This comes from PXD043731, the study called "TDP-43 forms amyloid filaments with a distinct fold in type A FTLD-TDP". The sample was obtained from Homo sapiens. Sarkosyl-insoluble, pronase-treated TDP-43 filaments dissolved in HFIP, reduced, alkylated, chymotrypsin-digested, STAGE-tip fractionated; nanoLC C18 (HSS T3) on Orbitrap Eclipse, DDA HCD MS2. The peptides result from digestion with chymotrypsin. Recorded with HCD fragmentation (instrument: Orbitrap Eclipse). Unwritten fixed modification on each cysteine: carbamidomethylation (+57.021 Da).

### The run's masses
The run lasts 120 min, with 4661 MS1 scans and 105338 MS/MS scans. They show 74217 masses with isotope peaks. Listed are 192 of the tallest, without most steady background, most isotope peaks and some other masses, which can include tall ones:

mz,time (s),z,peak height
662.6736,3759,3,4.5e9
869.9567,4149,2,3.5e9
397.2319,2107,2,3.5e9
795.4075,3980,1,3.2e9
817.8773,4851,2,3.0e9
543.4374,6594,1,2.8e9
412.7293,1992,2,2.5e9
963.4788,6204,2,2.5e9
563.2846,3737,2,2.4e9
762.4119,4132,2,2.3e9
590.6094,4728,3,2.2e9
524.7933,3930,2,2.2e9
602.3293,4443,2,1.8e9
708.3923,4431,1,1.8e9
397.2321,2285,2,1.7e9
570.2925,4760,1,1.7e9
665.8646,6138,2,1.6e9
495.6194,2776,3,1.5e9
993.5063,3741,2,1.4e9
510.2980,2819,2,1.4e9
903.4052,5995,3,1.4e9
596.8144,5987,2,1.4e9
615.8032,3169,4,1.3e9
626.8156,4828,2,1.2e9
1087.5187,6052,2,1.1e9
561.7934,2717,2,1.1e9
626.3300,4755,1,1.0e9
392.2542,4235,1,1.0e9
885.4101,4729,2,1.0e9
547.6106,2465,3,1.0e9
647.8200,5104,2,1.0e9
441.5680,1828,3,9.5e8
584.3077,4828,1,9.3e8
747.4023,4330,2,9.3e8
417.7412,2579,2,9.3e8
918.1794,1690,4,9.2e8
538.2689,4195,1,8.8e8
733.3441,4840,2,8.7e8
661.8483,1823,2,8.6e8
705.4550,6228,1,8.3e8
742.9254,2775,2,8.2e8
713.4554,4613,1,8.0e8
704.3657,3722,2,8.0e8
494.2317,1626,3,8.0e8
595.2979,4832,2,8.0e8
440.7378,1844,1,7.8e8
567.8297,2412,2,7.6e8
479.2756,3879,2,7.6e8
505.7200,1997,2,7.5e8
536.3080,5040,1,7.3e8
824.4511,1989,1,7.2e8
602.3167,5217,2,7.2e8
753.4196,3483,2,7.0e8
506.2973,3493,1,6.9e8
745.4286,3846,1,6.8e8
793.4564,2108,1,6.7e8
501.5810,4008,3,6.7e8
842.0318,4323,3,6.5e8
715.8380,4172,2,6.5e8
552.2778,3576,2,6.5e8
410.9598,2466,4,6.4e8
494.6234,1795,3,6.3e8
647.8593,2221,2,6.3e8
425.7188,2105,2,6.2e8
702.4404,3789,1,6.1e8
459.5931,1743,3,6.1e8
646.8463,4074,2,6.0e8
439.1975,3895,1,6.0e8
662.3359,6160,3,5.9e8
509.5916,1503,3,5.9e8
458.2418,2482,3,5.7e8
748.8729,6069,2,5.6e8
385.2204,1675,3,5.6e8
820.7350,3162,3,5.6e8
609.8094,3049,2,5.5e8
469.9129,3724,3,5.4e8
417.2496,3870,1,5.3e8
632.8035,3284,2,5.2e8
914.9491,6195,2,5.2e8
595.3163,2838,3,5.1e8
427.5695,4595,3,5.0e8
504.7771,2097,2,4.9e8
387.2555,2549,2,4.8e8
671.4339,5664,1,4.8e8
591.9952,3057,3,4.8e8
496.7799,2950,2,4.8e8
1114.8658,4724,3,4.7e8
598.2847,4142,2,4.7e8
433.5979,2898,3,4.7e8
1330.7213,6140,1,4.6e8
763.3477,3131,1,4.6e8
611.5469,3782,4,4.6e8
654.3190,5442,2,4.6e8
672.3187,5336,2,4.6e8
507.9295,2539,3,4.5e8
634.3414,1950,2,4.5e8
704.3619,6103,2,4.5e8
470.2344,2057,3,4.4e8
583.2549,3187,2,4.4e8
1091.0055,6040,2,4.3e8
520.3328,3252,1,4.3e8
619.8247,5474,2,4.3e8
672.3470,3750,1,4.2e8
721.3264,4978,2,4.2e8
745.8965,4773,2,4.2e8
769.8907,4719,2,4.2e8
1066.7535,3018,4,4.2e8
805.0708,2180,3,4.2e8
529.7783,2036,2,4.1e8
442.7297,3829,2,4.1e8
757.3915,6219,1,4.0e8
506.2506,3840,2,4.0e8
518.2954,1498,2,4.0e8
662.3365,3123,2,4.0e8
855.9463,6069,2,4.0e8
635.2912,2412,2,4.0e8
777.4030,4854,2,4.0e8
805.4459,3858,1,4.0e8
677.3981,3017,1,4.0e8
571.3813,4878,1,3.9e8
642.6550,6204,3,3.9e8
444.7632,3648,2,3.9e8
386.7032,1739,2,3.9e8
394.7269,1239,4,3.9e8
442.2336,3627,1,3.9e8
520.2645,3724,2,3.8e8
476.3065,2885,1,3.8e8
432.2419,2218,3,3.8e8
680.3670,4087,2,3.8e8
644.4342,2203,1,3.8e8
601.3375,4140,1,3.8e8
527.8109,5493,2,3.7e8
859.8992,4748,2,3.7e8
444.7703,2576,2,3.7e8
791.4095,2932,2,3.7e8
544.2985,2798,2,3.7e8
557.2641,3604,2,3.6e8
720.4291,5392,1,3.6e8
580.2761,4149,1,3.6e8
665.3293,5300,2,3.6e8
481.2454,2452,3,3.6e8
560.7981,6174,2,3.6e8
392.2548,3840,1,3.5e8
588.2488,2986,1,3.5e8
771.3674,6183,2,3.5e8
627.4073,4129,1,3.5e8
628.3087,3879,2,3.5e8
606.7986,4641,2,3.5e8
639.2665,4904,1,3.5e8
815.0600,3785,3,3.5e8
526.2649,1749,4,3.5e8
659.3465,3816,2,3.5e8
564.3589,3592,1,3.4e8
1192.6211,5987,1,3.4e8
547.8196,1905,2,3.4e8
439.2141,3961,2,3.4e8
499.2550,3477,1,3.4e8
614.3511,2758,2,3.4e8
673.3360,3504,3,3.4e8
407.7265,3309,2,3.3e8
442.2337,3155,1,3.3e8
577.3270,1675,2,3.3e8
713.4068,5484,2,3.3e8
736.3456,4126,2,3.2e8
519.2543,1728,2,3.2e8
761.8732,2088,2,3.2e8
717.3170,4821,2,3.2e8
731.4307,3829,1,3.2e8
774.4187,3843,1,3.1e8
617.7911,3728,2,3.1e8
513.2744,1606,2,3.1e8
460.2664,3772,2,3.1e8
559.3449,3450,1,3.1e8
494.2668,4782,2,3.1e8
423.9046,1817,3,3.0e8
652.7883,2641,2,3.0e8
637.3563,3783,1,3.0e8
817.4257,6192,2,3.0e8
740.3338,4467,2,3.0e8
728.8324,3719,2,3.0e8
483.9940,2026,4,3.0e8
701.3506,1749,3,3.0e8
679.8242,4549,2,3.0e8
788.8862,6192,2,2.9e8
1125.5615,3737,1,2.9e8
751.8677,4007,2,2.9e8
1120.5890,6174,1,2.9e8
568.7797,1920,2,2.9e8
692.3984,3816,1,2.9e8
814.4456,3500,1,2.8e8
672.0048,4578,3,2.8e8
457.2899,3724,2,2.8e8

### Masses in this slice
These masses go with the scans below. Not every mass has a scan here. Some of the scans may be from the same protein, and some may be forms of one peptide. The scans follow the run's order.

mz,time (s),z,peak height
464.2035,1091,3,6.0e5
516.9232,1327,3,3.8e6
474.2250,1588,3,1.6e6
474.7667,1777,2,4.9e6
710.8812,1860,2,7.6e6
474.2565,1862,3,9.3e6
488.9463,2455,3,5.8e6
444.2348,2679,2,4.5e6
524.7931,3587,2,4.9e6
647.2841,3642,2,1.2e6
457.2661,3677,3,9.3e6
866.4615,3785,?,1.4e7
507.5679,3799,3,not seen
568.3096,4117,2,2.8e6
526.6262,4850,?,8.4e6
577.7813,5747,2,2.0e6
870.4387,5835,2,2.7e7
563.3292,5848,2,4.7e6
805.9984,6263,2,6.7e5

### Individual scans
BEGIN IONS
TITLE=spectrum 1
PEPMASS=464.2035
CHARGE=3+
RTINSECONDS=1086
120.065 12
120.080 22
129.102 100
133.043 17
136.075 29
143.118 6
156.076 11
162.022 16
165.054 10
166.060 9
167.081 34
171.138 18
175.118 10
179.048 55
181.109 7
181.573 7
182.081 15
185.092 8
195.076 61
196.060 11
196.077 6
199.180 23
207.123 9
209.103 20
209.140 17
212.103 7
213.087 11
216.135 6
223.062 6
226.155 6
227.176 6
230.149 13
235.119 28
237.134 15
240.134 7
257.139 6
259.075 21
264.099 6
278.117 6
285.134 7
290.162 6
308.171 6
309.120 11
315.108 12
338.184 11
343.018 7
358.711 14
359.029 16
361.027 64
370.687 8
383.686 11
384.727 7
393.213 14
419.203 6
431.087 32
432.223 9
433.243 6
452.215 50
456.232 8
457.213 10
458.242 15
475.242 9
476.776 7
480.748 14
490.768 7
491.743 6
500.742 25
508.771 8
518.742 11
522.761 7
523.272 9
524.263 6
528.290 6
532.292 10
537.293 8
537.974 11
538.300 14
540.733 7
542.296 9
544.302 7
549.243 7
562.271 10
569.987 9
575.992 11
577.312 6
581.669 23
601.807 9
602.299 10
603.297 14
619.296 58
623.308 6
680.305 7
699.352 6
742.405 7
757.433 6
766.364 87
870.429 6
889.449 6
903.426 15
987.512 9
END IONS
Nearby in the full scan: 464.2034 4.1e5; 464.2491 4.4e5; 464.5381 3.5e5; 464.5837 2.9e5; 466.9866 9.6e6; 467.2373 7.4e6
Peptide call: EM[Oxidation]NPHFGSHRY
Confidence: 99%
From: ATP-dependent RNA helicase A (DHX9, Q08211)
Peaks accounted for:
  766.364 y(6)
  619.296 y(5)
  452.215 y(7)²⁺
  136.075 Imm-Y
  500.742 y(8)²⁺
  120.080 Imm-F
  259.075 b(2)-H2O
  903.426 y(7)
  182.081 y(1)
  338.184 y(2)
  213.087 b(2)-CH4SO
  383.686 y(6)²⁺
  562.271 y(4)
  475.242 y(3)

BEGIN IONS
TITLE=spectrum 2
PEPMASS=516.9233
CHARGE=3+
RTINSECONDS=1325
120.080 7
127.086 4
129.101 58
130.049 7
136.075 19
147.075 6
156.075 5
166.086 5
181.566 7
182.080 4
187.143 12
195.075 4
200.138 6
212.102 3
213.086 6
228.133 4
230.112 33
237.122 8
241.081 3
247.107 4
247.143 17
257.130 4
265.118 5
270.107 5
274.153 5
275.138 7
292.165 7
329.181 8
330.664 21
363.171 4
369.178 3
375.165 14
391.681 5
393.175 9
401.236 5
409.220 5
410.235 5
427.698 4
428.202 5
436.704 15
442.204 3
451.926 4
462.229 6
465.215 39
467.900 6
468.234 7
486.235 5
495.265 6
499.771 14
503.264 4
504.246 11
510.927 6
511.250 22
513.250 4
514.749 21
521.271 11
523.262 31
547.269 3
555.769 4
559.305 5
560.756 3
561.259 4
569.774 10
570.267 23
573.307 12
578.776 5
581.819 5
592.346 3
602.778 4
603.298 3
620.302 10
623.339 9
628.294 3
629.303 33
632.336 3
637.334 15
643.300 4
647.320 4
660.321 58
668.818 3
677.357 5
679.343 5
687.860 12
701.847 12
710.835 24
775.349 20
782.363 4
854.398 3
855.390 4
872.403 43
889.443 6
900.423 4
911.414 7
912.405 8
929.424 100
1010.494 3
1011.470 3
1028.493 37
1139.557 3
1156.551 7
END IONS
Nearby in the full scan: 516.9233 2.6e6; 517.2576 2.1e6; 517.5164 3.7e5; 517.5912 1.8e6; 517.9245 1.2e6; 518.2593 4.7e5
Peptide call: KYTQVGPDHNRSF
Confidence: 99%
From: ATP-dependent RNA helicase A (DHX9, Q08211)
Peaks accounted for:
  929.424 y(8)
  660.321 y(5)
  872.403 y(7)
  465.215 y(8)²⁺
  1028.493 y(9)
  230.112 int TQ
  629.303 y(11)²⁺
  523.262 y(4)
  710.835 y(12)²⁺
  570.267 y(10)-NH3²⁺
  511.250 prec-NH3³⁺
  330.664 y(5)²⁺
  514.749 y(9)²⁺
  775.349 y(6)
  136.075 Imm-Y
  436.704 y(7)²⁺
  375.165 int YTQ-H2O
  504.246 b(4)-NH3
  521.271 b(4)
  569.774 y(10)-H2O²⁺
  620.302 y(11)-H2O²⁺
  393.175 int YTQ
  912.405 y(8)-NH3
  237.122 int YT-CO
  329.181 int TQV
  120.080 Imm-F
  275.138 b(2)-NH3
  911.414 y(8)-H2O
  292.165 b(2)
  1156.551 y(10)
  889.443 b(8)
  213.086 int PD
  200.138 int QV-CO
  409.220 y(3)
  274.153 b(2)-H2O
  270.107 int GPD
  677.357 b(6)
  166.086 y(1)
  578.776 y(10)²⁺
  265.118 int YT
  247.107 int YT-H2O
  427.698 y(7)-H2O²⁺
  228.133 int QV
  643.300 y(5)-NH3
  503.264 b(4)-H2O
  212.102 int TQ-H2O
  854.398 y(7)-H2O
  1011.470 y(9)-NH3
  369.178 int VGPD

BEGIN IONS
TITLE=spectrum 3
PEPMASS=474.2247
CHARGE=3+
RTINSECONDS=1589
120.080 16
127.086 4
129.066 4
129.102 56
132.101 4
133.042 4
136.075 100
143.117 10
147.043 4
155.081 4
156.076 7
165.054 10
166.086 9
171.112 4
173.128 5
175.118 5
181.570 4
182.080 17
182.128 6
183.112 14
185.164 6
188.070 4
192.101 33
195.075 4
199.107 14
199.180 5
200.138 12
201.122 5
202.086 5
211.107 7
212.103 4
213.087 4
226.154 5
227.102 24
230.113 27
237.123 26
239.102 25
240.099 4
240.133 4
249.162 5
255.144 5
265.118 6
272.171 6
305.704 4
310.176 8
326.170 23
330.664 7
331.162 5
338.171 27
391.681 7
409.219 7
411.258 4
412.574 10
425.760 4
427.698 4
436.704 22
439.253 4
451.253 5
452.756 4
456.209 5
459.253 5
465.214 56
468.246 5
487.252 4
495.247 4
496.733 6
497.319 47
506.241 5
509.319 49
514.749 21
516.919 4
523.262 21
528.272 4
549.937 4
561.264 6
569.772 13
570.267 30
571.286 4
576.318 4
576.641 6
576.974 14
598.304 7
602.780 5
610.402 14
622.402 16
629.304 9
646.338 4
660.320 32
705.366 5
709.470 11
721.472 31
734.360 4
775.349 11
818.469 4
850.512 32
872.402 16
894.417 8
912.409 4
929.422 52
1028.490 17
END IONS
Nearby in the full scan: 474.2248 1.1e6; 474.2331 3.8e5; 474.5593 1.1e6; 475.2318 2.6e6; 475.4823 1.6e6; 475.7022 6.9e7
Compared with scan 2, this peptide measures about 128.10 Da lighter. The peaks in common include scan 2's y(6), y(7), y(7)²⁺, y(8), y(8)²⁺, y(9), y(9)²⁺ and y(11)²⁺.
Peptide call: YTQVGPDHNRSF
Confidence: 99%
From: ATP-dependent RNA helicase A (DHX9, Q08211)
Peaks accounted for:
  136.075 Imm-Y
  465.214 y(8)²⁺
  929.422 y(8)
  660.320 y(5)
  570.267 y(10)-NH3²⁺
  237.123 a(2)
  436.704 y(7)²⁺
  523.262 y(4)
  514.749 y(9)²⁺
  1028.490 y(9)
  120.080 Imm-F
  872.402 y(7)
  569.772 y(10)-H2O²⁺
  775.349 y(6)
  166.086 y(1)
  629.304 y(11)²⁺
  330.664 y(5)²⁺
  409.219 y(3)
  265.118 b(2)
  456.209 y(8)-H2O²⁺
  427.698 y(7)-H2O²⁺

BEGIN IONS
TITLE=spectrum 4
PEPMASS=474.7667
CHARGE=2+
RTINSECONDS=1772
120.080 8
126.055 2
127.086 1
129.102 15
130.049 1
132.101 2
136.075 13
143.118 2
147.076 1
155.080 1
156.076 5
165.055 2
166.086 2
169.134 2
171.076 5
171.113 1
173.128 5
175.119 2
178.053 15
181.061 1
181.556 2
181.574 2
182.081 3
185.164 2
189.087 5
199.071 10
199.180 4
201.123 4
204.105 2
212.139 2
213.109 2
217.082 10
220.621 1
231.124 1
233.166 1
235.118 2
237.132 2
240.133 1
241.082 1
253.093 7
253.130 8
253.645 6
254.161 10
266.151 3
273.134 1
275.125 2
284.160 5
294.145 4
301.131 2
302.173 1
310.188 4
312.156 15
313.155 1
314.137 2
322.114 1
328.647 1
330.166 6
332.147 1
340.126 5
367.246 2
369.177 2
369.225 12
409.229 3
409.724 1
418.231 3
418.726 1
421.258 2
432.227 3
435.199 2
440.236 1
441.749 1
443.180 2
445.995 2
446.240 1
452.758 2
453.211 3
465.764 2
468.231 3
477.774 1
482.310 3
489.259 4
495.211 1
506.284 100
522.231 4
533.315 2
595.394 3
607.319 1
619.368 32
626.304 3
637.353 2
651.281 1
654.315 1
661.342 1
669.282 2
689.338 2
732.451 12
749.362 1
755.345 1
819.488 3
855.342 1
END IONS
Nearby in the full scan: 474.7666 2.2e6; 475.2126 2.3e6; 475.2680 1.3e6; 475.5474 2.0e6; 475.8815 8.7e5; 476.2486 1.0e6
Peptide call: ESILPRPH
Confidence: 99%
From: ATP-dependent RNA helicase A (DHX9, Q08211)
Peaks accounted for:
  506.284 y(4)
  619.368 y(5)
  312.156 b(3)-H2O
  732.451 y(6)
  254.161 int PR
  199.071 b(2)-H2O
  217.082 b(2)
  253.130 y(2)
  253.645 y(4)²⁺
  330.166 b(3)
  189.087 a(2)
  156.076 y(1)
  173.128 int SI-CO
  310.188 y(5)²⁺
  201.123 int SI
  489.259 y(4)-NH3
  819.488 y(7)
  409.229 y(3)
  367.246 int LPR
  235.118 y(2)-H2O
  465.764 prec-H2O²⁺
  302.173 a(3)

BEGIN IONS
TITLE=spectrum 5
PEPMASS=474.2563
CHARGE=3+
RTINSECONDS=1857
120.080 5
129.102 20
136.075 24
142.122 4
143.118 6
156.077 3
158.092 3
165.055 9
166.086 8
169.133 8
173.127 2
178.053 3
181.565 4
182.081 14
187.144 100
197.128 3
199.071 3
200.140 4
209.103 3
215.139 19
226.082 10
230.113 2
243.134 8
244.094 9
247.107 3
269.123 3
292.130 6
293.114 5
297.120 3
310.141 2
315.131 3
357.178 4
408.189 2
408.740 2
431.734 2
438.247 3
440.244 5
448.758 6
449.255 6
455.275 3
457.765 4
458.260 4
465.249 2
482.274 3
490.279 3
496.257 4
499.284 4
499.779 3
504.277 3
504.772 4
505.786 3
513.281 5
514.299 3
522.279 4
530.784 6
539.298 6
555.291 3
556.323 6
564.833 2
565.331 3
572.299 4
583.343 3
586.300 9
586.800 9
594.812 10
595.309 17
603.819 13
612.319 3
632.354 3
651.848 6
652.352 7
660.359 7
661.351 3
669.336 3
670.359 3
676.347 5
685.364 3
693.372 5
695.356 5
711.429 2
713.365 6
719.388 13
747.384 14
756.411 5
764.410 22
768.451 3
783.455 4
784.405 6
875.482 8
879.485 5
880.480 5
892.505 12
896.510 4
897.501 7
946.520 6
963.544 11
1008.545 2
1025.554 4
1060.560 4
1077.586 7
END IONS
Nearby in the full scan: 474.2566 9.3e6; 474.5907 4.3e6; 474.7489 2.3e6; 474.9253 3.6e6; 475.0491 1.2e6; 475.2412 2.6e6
Peptide call: TLENAKARLNQY
Confidence: 99%
From: ATP-dependent RNA helicase A (DHX9, Q08211)
Peaks accounted for:
  187.144 a(2)
  136.075 Imm-Y
  764.410 y(6)
  215.139 b(2)
  595.309 y(10)-NH3²⁺
  747.384 y(6)-NH3
  182.081 y(1)
  603.819 y(10)²⁺
  892.505 y(7)
  963.544 y(8)
  226.082 int EN-H2O
  594.812 y(10)-H2O²⁺
  244.094 int EN
  875.482 y(7)-NH3
  243.134 int LE
  660.359 y(11)²⁺
  1077.586 y(9)
  652.352 y(11)-NH3²⁺ 13C
  530.784 y(9)-NH3²⁺
  651.848 y(11)-NH3²⁺
  556.323 b(10)²⁺
  946.520 y(8)-NH3
  539.298 y(9)²⁺
  292.130 y(2)-H2O
  293.114 y(2)-NH3
  676.347 y(5)-NH3
  693.372 y(5)
  200.140 int AK
  1060.560 y(9)-NH3
  357.178 int LEN
  438.247 y(7)-NH3²⁺
  297.120 int ENA-H2O
  455.275 int ARLN
  197.128 b(2)-H2O
  482.274 y(8)²⁺
  315.131 int ENA
  310.141 y(2)

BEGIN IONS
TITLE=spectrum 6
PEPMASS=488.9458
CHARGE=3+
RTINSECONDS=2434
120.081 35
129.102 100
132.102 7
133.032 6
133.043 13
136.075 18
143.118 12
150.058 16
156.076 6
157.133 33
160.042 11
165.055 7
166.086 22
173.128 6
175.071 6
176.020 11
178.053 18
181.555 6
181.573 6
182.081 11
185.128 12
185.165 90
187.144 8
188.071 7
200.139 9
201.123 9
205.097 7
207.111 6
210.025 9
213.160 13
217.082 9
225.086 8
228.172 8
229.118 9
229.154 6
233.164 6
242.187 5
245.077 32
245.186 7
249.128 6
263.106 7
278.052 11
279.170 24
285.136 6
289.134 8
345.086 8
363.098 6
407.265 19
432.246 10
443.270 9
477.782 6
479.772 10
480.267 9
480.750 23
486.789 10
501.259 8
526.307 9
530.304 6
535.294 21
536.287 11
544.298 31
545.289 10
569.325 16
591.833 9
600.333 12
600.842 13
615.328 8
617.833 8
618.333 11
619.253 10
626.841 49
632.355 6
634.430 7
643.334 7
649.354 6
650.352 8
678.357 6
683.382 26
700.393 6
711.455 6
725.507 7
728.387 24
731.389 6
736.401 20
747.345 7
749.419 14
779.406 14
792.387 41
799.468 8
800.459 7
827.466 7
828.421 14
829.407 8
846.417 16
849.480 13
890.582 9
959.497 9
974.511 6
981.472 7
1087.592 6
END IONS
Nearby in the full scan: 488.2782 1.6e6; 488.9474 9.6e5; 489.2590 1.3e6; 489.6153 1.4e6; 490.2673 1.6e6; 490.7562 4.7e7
Peptide call: VIDSCKQKVKLF
Confidence: 99%
From: ATP-dependent RNA helicase A (DHX9, Q08211)
Peaks accounted for:
  185.165 a(2)
  626.841 y(10)²⁺
  120.081 Imm-F
  683.382 y(11)²⁺
  279.170 y(2)
  166.086 y(1)
  407.265 y(3)
  569.325 y(9)²⁺
  213.160 b(2)
  133.043 Imm-C(cam)
  618.333 y(10)-H2O²⁺ 13C
  545.289 int CKQK
  959.497 b(8)
  890.582 y(7)
  345.086 int DSC-H2O
  617.833 y(10)-H2O²⁺
  634.430 y(5)
  363.098 int DSC

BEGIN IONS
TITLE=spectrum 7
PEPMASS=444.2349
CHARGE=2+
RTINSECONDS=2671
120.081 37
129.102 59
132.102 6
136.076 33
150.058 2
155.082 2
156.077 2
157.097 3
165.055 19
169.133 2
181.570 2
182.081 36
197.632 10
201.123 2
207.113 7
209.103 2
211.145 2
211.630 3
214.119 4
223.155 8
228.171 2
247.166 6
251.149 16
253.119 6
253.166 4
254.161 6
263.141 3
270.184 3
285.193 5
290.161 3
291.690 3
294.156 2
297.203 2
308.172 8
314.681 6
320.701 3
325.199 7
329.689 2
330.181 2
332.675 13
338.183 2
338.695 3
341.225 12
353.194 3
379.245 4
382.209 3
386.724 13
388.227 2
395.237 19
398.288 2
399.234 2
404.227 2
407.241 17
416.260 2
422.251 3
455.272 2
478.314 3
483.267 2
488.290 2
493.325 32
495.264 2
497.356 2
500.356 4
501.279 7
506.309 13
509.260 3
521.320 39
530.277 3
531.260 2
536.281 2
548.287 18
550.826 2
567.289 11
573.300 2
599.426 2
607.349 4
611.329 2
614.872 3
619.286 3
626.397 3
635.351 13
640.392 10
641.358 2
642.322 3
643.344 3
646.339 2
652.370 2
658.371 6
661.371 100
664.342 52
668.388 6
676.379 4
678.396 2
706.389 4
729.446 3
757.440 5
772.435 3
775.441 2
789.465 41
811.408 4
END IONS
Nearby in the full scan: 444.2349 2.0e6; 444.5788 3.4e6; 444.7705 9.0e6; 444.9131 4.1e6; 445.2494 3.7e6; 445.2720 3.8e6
Peptide call: HLGVVEAY
Confidence: 99%
From: ATP-dependent RNA helicase A (DHX9, Q08211)
Peaks accounted for:
  182.081 y(1)
  136.076 Imm-Y
  407.241 b(4)
  251.149 b(2)
  635.351 b(6)
  506.309 b(5)
  308.172 b(3)
  223.155 a(2)
  253.119 y(2)
  379.245 a(4)
  706.389 b(7)
  478.314 a(5)
  290.161 b(3)-H2O
  678.396 a(7)

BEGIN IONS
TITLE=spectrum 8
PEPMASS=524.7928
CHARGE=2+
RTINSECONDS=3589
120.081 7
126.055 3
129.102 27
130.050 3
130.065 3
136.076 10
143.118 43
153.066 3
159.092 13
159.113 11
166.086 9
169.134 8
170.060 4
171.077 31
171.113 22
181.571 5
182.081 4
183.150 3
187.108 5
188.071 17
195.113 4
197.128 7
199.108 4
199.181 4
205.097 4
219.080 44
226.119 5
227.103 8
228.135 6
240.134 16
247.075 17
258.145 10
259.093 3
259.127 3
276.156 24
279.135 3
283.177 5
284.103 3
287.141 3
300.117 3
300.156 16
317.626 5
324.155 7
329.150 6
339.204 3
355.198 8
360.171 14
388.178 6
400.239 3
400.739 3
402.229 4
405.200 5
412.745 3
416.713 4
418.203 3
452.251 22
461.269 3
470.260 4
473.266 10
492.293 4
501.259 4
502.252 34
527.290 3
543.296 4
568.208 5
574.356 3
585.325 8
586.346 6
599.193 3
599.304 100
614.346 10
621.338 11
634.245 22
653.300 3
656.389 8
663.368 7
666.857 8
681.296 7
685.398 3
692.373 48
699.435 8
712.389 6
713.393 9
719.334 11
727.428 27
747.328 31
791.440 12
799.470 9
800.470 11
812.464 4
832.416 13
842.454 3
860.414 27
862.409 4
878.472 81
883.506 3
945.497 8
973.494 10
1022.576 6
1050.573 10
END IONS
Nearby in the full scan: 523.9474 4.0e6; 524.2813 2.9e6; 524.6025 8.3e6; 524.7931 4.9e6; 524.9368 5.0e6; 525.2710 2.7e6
Peptide call: AVSVAERVAF
Confidence: 99%
From: ATP-dependent RNA helicase A (DHX9, Q08211)
Peaks accounted for:
  878.472 y(8)
  692.373 y(6)
  143.118 a(2)
  171.113 b(2)
  240.134 b(3)-H2O
  300.156 int VAE
  791.440 y(7)
  621.338 y(5)
  258.145 b(3)
  713.393 b(7)
  166.086 y(1)
  120.081 Imm-F
  492.293 y(4)
  812.464 b(8)
  339.204 b(4)-H2O
  883.506 b(9)
  685.398 a(7)

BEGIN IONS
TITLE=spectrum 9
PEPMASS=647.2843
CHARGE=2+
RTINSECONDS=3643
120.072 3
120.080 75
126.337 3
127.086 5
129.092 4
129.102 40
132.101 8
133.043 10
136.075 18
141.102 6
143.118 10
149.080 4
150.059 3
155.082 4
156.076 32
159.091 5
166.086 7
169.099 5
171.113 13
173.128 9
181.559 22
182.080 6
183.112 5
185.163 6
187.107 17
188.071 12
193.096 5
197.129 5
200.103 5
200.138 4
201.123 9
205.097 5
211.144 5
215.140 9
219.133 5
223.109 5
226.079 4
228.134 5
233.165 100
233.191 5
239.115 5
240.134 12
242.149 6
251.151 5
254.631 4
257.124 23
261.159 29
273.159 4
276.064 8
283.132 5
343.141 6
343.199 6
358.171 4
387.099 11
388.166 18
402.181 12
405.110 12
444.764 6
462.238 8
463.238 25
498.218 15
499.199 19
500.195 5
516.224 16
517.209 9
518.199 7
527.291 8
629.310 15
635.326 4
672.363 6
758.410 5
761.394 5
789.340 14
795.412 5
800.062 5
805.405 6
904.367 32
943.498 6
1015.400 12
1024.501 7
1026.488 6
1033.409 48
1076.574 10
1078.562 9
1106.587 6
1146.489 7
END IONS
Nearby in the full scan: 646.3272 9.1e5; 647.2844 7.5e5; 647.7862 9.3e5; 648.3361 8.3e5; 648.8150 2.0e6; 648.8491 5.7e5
Peptide call: FLEDCIQMTH
Confidence: 99%
From: ATP-dependent RNA helicase A (DHX9, Q08211)
Peaks accounted for:
  233.165 a(2)
  120.080 Imm-F
  1033.409 y(8)
  904.367 y(7)
  156.076 y(1)
  261.159 b(2)
  257.124 y(2)
  499.199 y(4)-NH3
  388.166 y(3)
  516.224 y(4)
  629.310 y(5)
  498.218 y(4)-H2O
  789.340 y(6)
  1015.400 y(8)-H2O
  405.110 int EDC
  402.181 int CIQ
  387.099 int EDC-H2O
  133.043 Imm-C(cam)
  517.209 y(8)²⁺
  276.064 int DC
  1146.489 y(9)
  242.149 int IQ
  239.115 y(2)-H2O

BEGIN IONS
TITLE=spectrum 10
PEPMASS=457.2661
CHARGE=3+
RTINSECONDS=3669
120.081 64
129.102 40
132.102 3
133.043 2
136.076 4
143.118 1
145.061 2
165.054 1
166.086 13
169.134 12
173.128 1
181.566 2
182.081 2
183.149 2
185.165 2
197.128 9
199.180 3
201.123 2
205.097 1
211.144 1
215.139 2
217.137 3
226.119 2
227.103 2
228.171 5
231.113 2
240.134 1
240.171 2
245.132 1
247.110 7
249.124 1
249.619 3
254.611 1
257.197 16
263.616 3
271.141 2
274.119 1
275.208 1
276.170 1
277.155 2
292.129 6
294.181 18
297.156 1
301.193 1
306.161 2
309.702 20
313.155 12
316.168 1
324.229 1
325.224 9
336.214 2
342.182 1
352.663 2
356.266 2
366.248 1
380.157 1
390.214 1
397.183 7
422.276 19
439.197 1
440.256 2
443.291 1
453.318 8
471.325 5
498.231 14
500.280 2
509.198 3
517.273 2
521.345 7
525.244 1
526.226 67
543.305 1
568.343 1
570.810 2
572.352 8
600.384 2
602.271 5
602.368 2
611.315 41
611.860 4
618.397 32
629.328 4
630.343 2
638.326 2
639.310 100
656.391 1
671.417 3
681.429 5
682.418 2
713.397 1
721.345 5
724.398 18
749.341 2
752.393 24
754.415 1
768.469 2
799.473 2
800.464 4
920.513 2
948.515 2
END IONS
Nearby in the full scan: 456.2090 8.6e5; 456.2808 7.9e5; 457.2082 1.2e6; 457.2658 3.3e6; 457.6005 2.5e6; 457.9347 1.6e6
Peptide call: [Gln->pyro-Glu]-QERELLPVKKF
Confidence: 99%
From: ATP-dependent RNA helicase A (DHX9, Q08211)
Peaks accounted for:
  639.310 b(5)
  526.226 b(4)
  120.081 Imm-F
  611.315 a(5)
  618.397 y(5)
  752.393 b(6)
  309.702 y(5)²⁺
  422.276 y(3)
  724.398 a(6)
  294.181 y(2)
  257.197 int KK
  498.231 a(4)
  166.086 y(1)
  169.134 int PV-CO
  197.128 int PV
  325.224 int PVK
  453.318 int PVKK
  521.345 y(4)
  397.183 b(3)
  228.171 int VK
  263.616 b(4)²⁺
  509.198 b(4)-NH3
  948.515 b(8)
  277.155 y(2)-NH3
  183.149 int LP-CO
  356.266 int VKK
  276.170 y(2)-H2O
  380.157 b(3)-NH3
  211.144 int LP
  301.193 y(5)-NH3²⁺
  254.611 b(4)-H2O²⁺
  366.248 y(6)²⁺
  324.229 int LLP

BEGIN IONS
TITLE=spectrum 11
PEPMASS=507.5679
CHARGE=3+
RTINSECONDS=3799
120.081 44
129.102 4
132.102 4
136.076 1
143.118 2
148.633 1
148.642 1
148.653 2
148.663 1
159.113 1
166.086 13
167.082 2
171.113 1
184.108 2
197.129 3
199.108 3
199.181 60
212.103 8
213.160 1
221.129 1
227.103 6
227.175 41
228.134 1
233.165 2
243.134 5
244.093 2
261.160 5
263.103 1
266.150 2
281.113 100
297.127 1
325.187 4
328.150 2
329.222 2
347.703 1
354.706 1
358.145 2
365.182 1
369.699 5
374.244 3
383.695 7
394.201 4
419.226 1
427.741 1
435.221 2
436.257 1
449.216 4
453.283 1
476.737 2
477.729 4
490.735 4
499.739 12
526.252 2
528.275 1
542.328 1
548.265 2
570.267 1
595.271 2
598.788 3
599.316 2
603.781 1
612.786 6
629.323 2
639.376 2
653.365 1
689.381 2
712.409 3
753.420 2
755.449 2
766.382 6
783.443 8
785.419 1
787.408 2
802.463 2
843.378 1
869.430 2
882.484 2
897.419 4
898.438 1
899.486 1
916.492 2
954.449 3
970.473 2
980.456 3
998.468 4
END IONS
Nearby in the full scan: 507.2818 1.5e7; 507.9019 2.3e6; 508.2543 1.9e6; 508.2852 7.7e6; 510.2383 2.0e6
Peptide call: ERLETHMTPEMF
Confidence: 99%
From: ATP-dependent RNA helicase A (DHX9, Q08211)
Peaks accounted for:
  120.081 Imm-F
  166.086 y(1)
  499.739 b(8)²⁺
  383.695 b(6)²⁺
  612.786 b(10)²⁺
  766.382 b(6)
  998.468 b(8)
  490.735 b(8)-H2O²⁺
  449.216 b(7)²⁺
  897.419 b(7)
  980.456 b(8)-H2O
  629.323 b(5)
  548.265 b(9)²⁺
  970.473 a(8)
  358.145 int PEM
  869.430 a(7)
  328.150 int TPE
  603.781 b(10)-H2O²⁺
  297.127 y(2)
  528.275 b(4)

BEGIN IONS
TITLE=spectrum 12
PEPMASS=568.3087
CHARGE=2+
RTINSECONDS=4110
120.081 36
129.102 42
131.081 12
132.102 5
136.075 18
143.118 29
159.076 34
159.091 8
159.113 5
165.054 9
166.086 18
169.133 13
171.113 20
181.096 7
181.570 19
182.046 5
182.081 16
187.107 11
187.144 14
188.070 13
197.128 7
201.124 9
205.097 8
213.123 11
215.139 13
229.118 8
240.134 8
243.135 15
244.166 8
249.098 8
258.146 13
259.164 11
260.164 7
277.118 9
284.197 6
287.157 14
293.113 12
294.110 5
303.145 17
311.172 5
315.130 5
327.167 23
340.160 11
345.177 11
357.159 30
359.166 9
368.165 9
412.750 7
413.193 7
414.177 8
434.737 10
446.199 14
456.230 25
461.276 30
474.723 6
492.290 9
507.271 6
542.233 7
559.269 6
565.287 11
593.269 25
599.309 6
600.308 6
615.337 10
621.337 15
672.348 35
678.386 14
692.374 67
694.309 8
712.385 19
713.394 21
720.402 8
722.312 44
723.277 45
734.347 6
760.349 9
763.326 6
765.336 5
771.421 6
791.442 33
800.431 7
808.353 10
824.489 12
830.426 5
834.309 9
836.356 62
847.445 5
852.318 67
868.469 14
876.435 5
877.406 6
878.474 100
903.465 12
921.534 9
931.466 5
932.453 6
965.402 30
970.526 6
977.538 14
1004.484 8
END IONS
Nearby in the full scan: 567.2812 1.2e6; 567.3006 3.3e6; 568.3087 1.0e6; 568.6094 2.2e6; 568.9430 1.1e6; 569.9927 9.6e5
Against scan 8, the neutral mass is about 87.03 Da heavier. Recurring here: that scan's y(1), y(4), y(5), y(6), y(7) and y(8). Moved by the same mass: scan 8's b(2) to 258.146 (b(3) here), b(3) to 345.177 (b(4) here), b(7) to 800.431 (b(8) here), b(9) to 970.526 (b(10) here).
Peptide call: SAVSVAERVAF
Confidence: 99%
From: ATP-dependent RNA helicase A (DHX9, Q08211)
Peaks accounted for:
  878.474 y(8)
  692.374 y(6)
  120.081 Imm-F
  159.076 b(2)
  791.442 y(7)
  327.167 b(4)-H2O
  166.086 y(1)
  621.337 y(5)
  977.538 y(9)
  258.146 b(3)
  131.081 a(2)
  345.177 b(4)
  492.290 y(4)
  240.134 b(3)-H2O
  800.431 b(8)
  970.526 b(10)
  311.172 y(5)²⁺

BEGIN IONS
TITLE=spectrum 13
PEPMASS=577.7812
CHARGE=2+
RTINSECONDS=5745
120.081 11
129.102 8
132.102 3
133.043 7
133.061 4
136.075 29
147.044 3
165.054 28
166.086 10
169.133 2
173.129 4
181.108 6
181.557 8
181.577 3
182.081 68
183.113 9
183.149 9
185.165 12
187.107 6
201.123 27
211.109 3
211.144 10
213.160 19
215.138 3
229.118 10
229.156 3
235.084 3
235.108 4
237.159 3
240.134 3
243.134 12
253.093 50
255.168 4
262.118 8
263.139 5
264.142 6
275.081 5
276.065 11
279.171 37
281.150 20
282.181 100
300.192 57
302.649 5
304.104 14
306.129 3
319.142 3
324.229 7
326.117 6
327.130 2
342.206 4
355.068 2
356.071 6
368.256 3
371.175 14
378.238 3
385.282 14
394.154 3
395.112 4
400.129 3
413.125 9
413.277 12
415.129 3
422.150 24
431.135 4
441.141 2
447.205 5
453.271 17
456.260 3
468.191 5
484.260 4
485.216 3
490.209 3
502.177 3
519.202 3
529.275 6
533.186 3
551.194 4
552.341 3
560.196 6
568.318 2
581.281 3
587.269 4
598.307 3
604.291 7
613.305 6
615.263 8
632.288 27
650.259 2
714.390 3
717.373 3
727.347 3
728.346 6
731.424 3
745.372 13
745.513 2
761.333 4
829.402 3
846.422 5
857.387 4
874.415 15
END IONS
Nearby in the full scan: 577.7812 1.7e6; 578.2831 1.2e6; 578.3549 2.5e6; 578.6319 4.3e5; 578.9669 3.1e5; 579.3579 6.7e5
Peptide call: FNCPIIEVY
Confidence: 99%
From: ATP-dependent RNA helicase A (DHX9, Q08211)
Peaks accounted for:
  182.081 y(1)
  136.075 Imm-Y
  632.288 b(5)
  422.150 b(3)
  281.150 y(2)
  453.271 int PIIE
  874.415 b(7)
  371.175 int CPI
  745.372 b(6)
  120.081 Imm-F
  262.118 b(2)
  615.263 b(5)-NH3
  604.291 a(5)
  133.043 Imm-C(cam)
  324.229 int PII
  728.346 b(6)-NH3
  263.139 y(2)-H2O
  846.422 a(7)
  484.260 int CPII
  857.387 b(7)-NH3
  485.216 int NCPI
  552.341 int PIIEV
  519.202 b(4)
  394.154 a(3)
  717.373 a(6)
  502.177 b(4)-NH3

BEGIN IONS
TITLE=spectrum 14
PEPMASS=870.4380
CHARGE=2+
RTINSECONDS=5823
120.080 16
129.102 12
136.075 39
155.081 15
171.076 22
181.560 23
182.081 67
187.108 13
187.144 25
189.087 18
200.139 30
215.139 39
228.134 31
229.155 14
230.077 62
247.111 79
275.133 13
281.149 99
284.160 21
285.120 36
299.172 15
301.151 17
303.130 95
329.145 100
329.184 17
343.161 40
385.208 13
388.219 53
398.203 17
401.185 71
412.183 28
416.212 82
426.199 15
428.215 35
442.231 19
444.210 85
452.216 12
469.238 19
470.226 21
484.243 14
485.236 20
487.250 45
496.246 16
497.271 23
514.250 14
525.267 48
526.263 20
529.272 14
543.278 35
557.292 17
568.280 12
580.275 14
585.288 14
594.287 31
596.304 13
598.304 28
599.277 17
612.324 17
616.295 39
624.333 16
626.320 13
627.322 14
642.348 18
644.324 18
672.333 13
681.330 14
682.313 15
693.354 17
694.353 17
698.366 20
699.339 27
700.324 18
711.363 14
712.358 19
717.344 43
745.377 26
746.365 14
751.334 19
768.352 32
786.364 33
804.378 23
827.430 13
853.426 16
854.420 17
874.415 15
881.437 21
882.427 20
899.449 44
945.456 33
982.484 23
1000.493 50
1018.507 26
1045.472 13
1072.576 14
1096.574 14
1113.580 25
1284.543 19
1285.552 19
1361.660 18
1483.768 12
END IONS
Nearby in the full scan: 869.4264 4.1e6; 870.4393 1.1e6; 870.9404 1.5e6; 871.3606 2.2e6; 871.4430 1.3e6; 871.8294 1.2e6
Peptide call: STNIAETSITINDVVY
Confidence: 99%
From: ATP-dependent RNA helicase A (DHX9, Q08211)
Peaks accounted for:
  329.145 int NDV
  281.149 y(2)
  303.130 b(3)
  444.210 int TIND
  416.212 b(4)
  182.081 y(1)
  388.219 a(4)
  1000.493 b(10)-H2O
  487.250 b(5)
  899.449 b(9)-H2O
  717.344 b(7)
  343.161 int IND
  136.075 Imm-Y
  616.295 b(6)
  285.120 b(3)-H2O
  428.215 int NIAE
  786.364 b(8)-H2O
  699.339 b(7)-H2O
  1018.507 b(10)
  1113.580 b(11)-H2O
  804.378 b(8)
  171.076 b(2)-H2O
  470.226 b(5)-NH3
  442.231 int INDV
  469.238 b(5)-H2O
  700.324 b(7)-NH3
  189.087 b(2)
  398.203 b(4)-H2O
  329.184 int TNI
  299.172 int NIA
  275.133 a(3)

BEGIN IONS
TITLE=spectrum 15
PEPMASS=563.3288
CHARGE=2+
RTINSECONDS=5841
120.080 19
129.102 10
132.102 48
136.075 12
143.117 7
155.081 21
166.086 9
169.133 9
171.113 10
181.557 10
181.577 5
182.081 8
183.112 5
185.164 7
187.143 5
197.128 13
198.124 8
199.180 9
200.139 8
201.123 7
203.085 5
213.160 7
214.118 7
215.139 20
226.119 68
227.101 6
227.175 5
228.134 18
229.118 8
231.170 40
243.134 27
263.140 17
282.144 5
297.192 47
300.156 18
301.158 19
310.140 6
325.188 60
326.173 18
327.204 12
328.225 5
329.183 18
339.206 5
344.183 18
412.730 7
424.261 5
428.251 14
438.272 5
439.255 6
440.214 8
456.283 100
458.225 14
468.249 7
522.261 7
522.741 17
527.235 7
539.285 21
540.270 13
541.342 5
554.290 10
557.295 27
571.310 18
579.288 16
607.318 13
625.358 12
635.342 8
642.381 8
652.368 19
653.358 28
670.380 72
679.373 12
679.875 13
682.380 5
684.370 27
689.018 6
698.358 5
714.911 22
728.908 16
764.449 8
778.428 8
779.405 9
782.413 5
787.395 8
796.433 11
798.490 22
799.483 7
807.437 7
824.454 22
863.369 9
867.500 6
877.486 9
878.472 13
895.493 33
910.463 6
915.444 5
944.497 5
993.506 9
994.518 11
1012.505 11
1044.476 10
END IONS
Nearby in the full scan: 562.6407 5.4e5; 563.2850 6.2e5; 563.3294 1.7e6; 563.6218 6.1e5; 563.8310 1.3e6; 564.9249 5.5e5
Peptide call: IETLNVPGAVL
Confidence: 99%
From: ATP-dependent RNA helicase A (DHX9, Q08211)
Peaks accounted for:
  456.283 y(5)
  670.380 b(6)
  226.119 int PGA
  325.188 int VPGA
  132.102 y(1)
  231.170 y(2)
  895.493 b(9)
  653.358 b(6)-NH3
  243.134 b(2)
  824.454 b(8)
  215.139 a(2)
  652.368 b(6)-H2O
  571.310 b(5)
  228.134 int GAV
  329.183 int TLN
  344.183 b(3)
  326.173 b(3)-H2O
  458.225 int ETLN
  428.251 int TLNV
  878.472 b(9)-NH3
  327.204 int LNV
  554.290 b(5)-NH3
  877.486 b(9)-H2O
  642.381 a(6)
  213.160 y(2)-H2O
  807.437 b(8)-NH3
  867.500 a(9)
  439.255 b(4)-H2O

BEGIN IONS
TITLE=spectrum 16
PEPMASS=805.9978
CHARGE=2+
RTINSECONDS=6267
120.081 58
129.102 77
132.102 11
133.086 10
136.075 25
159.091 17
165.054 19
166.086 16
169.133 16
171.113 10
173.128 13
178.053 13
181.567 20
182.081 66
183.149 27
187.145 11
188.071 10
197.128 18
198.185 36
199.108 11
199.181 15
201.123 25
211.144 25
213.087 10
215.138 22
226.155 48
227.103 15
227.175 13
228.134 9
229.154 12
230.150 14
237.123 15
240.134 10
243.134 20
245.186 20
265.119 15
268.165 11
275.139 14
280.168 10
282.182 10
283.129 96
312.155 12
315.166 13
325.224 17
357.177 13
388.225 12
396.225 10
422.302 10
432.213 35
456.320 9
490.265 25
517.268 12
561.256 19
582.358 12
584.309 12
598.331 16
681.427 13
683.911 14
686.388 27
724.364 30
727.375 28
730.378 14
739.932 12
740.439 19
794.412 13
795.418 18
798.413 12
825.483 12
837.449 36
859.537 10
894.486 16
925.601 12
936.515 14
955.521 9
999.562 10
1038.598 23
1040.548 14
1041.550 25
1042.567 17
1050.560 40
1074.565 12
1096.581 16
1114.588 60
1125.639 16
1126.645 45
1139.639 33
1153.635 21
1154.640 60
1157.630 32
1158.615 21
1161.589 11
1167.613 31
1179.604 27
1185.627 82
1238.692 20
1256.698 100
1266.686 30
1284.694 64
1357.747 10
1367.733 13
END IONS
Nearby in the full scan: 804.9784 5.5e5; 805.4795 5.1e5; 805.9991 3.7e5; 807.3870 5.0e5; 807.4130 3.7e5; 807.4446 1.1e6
Peptide call: KVFDPVPVGVTKVIL
Confidence: 75%
Competing matches: other (prob. 25%)
From: ATP-dependent RNA helicase A (DHX9, Q08211), if the peptide is right
Peaks accounted for:
  120.081 Imm-F
  1139.639 b(11)
  686.388 b(6)
  490.265 b(4)
  211.144 b(2)-NH3
  1038.598 b(10)
  245.186 y(2)
  683.911 b(13)²⁺
  227.175 y(2)-H2O
  925.601 y(9)
  132.102 y(1)

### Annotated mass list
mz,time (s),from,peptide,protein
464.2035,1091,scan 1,EM[Oxidation]NPHFGSHRY,DHX9
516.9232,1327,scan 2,KYTQVGPDHNRSF,DHX9
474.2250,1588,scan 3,YTQVGPDHNRSF,DHX9
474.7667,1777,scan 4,ESILPRPH,DHX9
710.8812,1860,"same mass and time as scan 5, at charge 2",TLENAKARLNQY,DHX9
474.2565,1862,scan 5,TLENAKARLNQY,DHX9
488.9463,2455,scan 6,VIDSCKQKVKLF,DHX9
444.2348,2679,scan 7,HLGVVEAY,DHX9
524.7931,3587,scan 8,AVSVAERVAF,DHX9
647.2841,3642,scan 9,FLEDCIQMTH,DHX9
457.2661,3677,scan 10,[Gln->pyro-Glu]-QERELLPVKKF,DHX9
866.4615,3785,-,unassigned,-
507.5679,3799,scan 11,ERLETHMTPEMF,DHX9
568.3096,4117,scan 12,SAVSVAERVAF,DHX9
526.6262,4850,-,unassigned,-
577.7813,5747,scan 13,FNCPIIEVY,DHX9
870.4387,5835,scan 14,STNIAETSITINDVVY,DHX9
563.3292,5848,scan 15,IETLNVPGAVL,DHX9
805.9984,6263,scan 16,KVFDPVPVGVTKVIL (uncertain),"DHX9, if the peptide is right"

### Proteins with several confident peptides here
- Scans 1, 2, 3, 4, 5, 6, 7, 8, 9, 10, 11, 12, 13, 14 and 15: 15 peptides of ATP-dependent RNA helicase A (DHX9, Q08211). These scans cover residues 177-188, 199-211, 252-259, 383-393, 449-459, 476-483, 556-564, 574-583, 644-654, 671-681, 712-739 and 783-794 of its 1270 residues. Scan 16 may belong here too.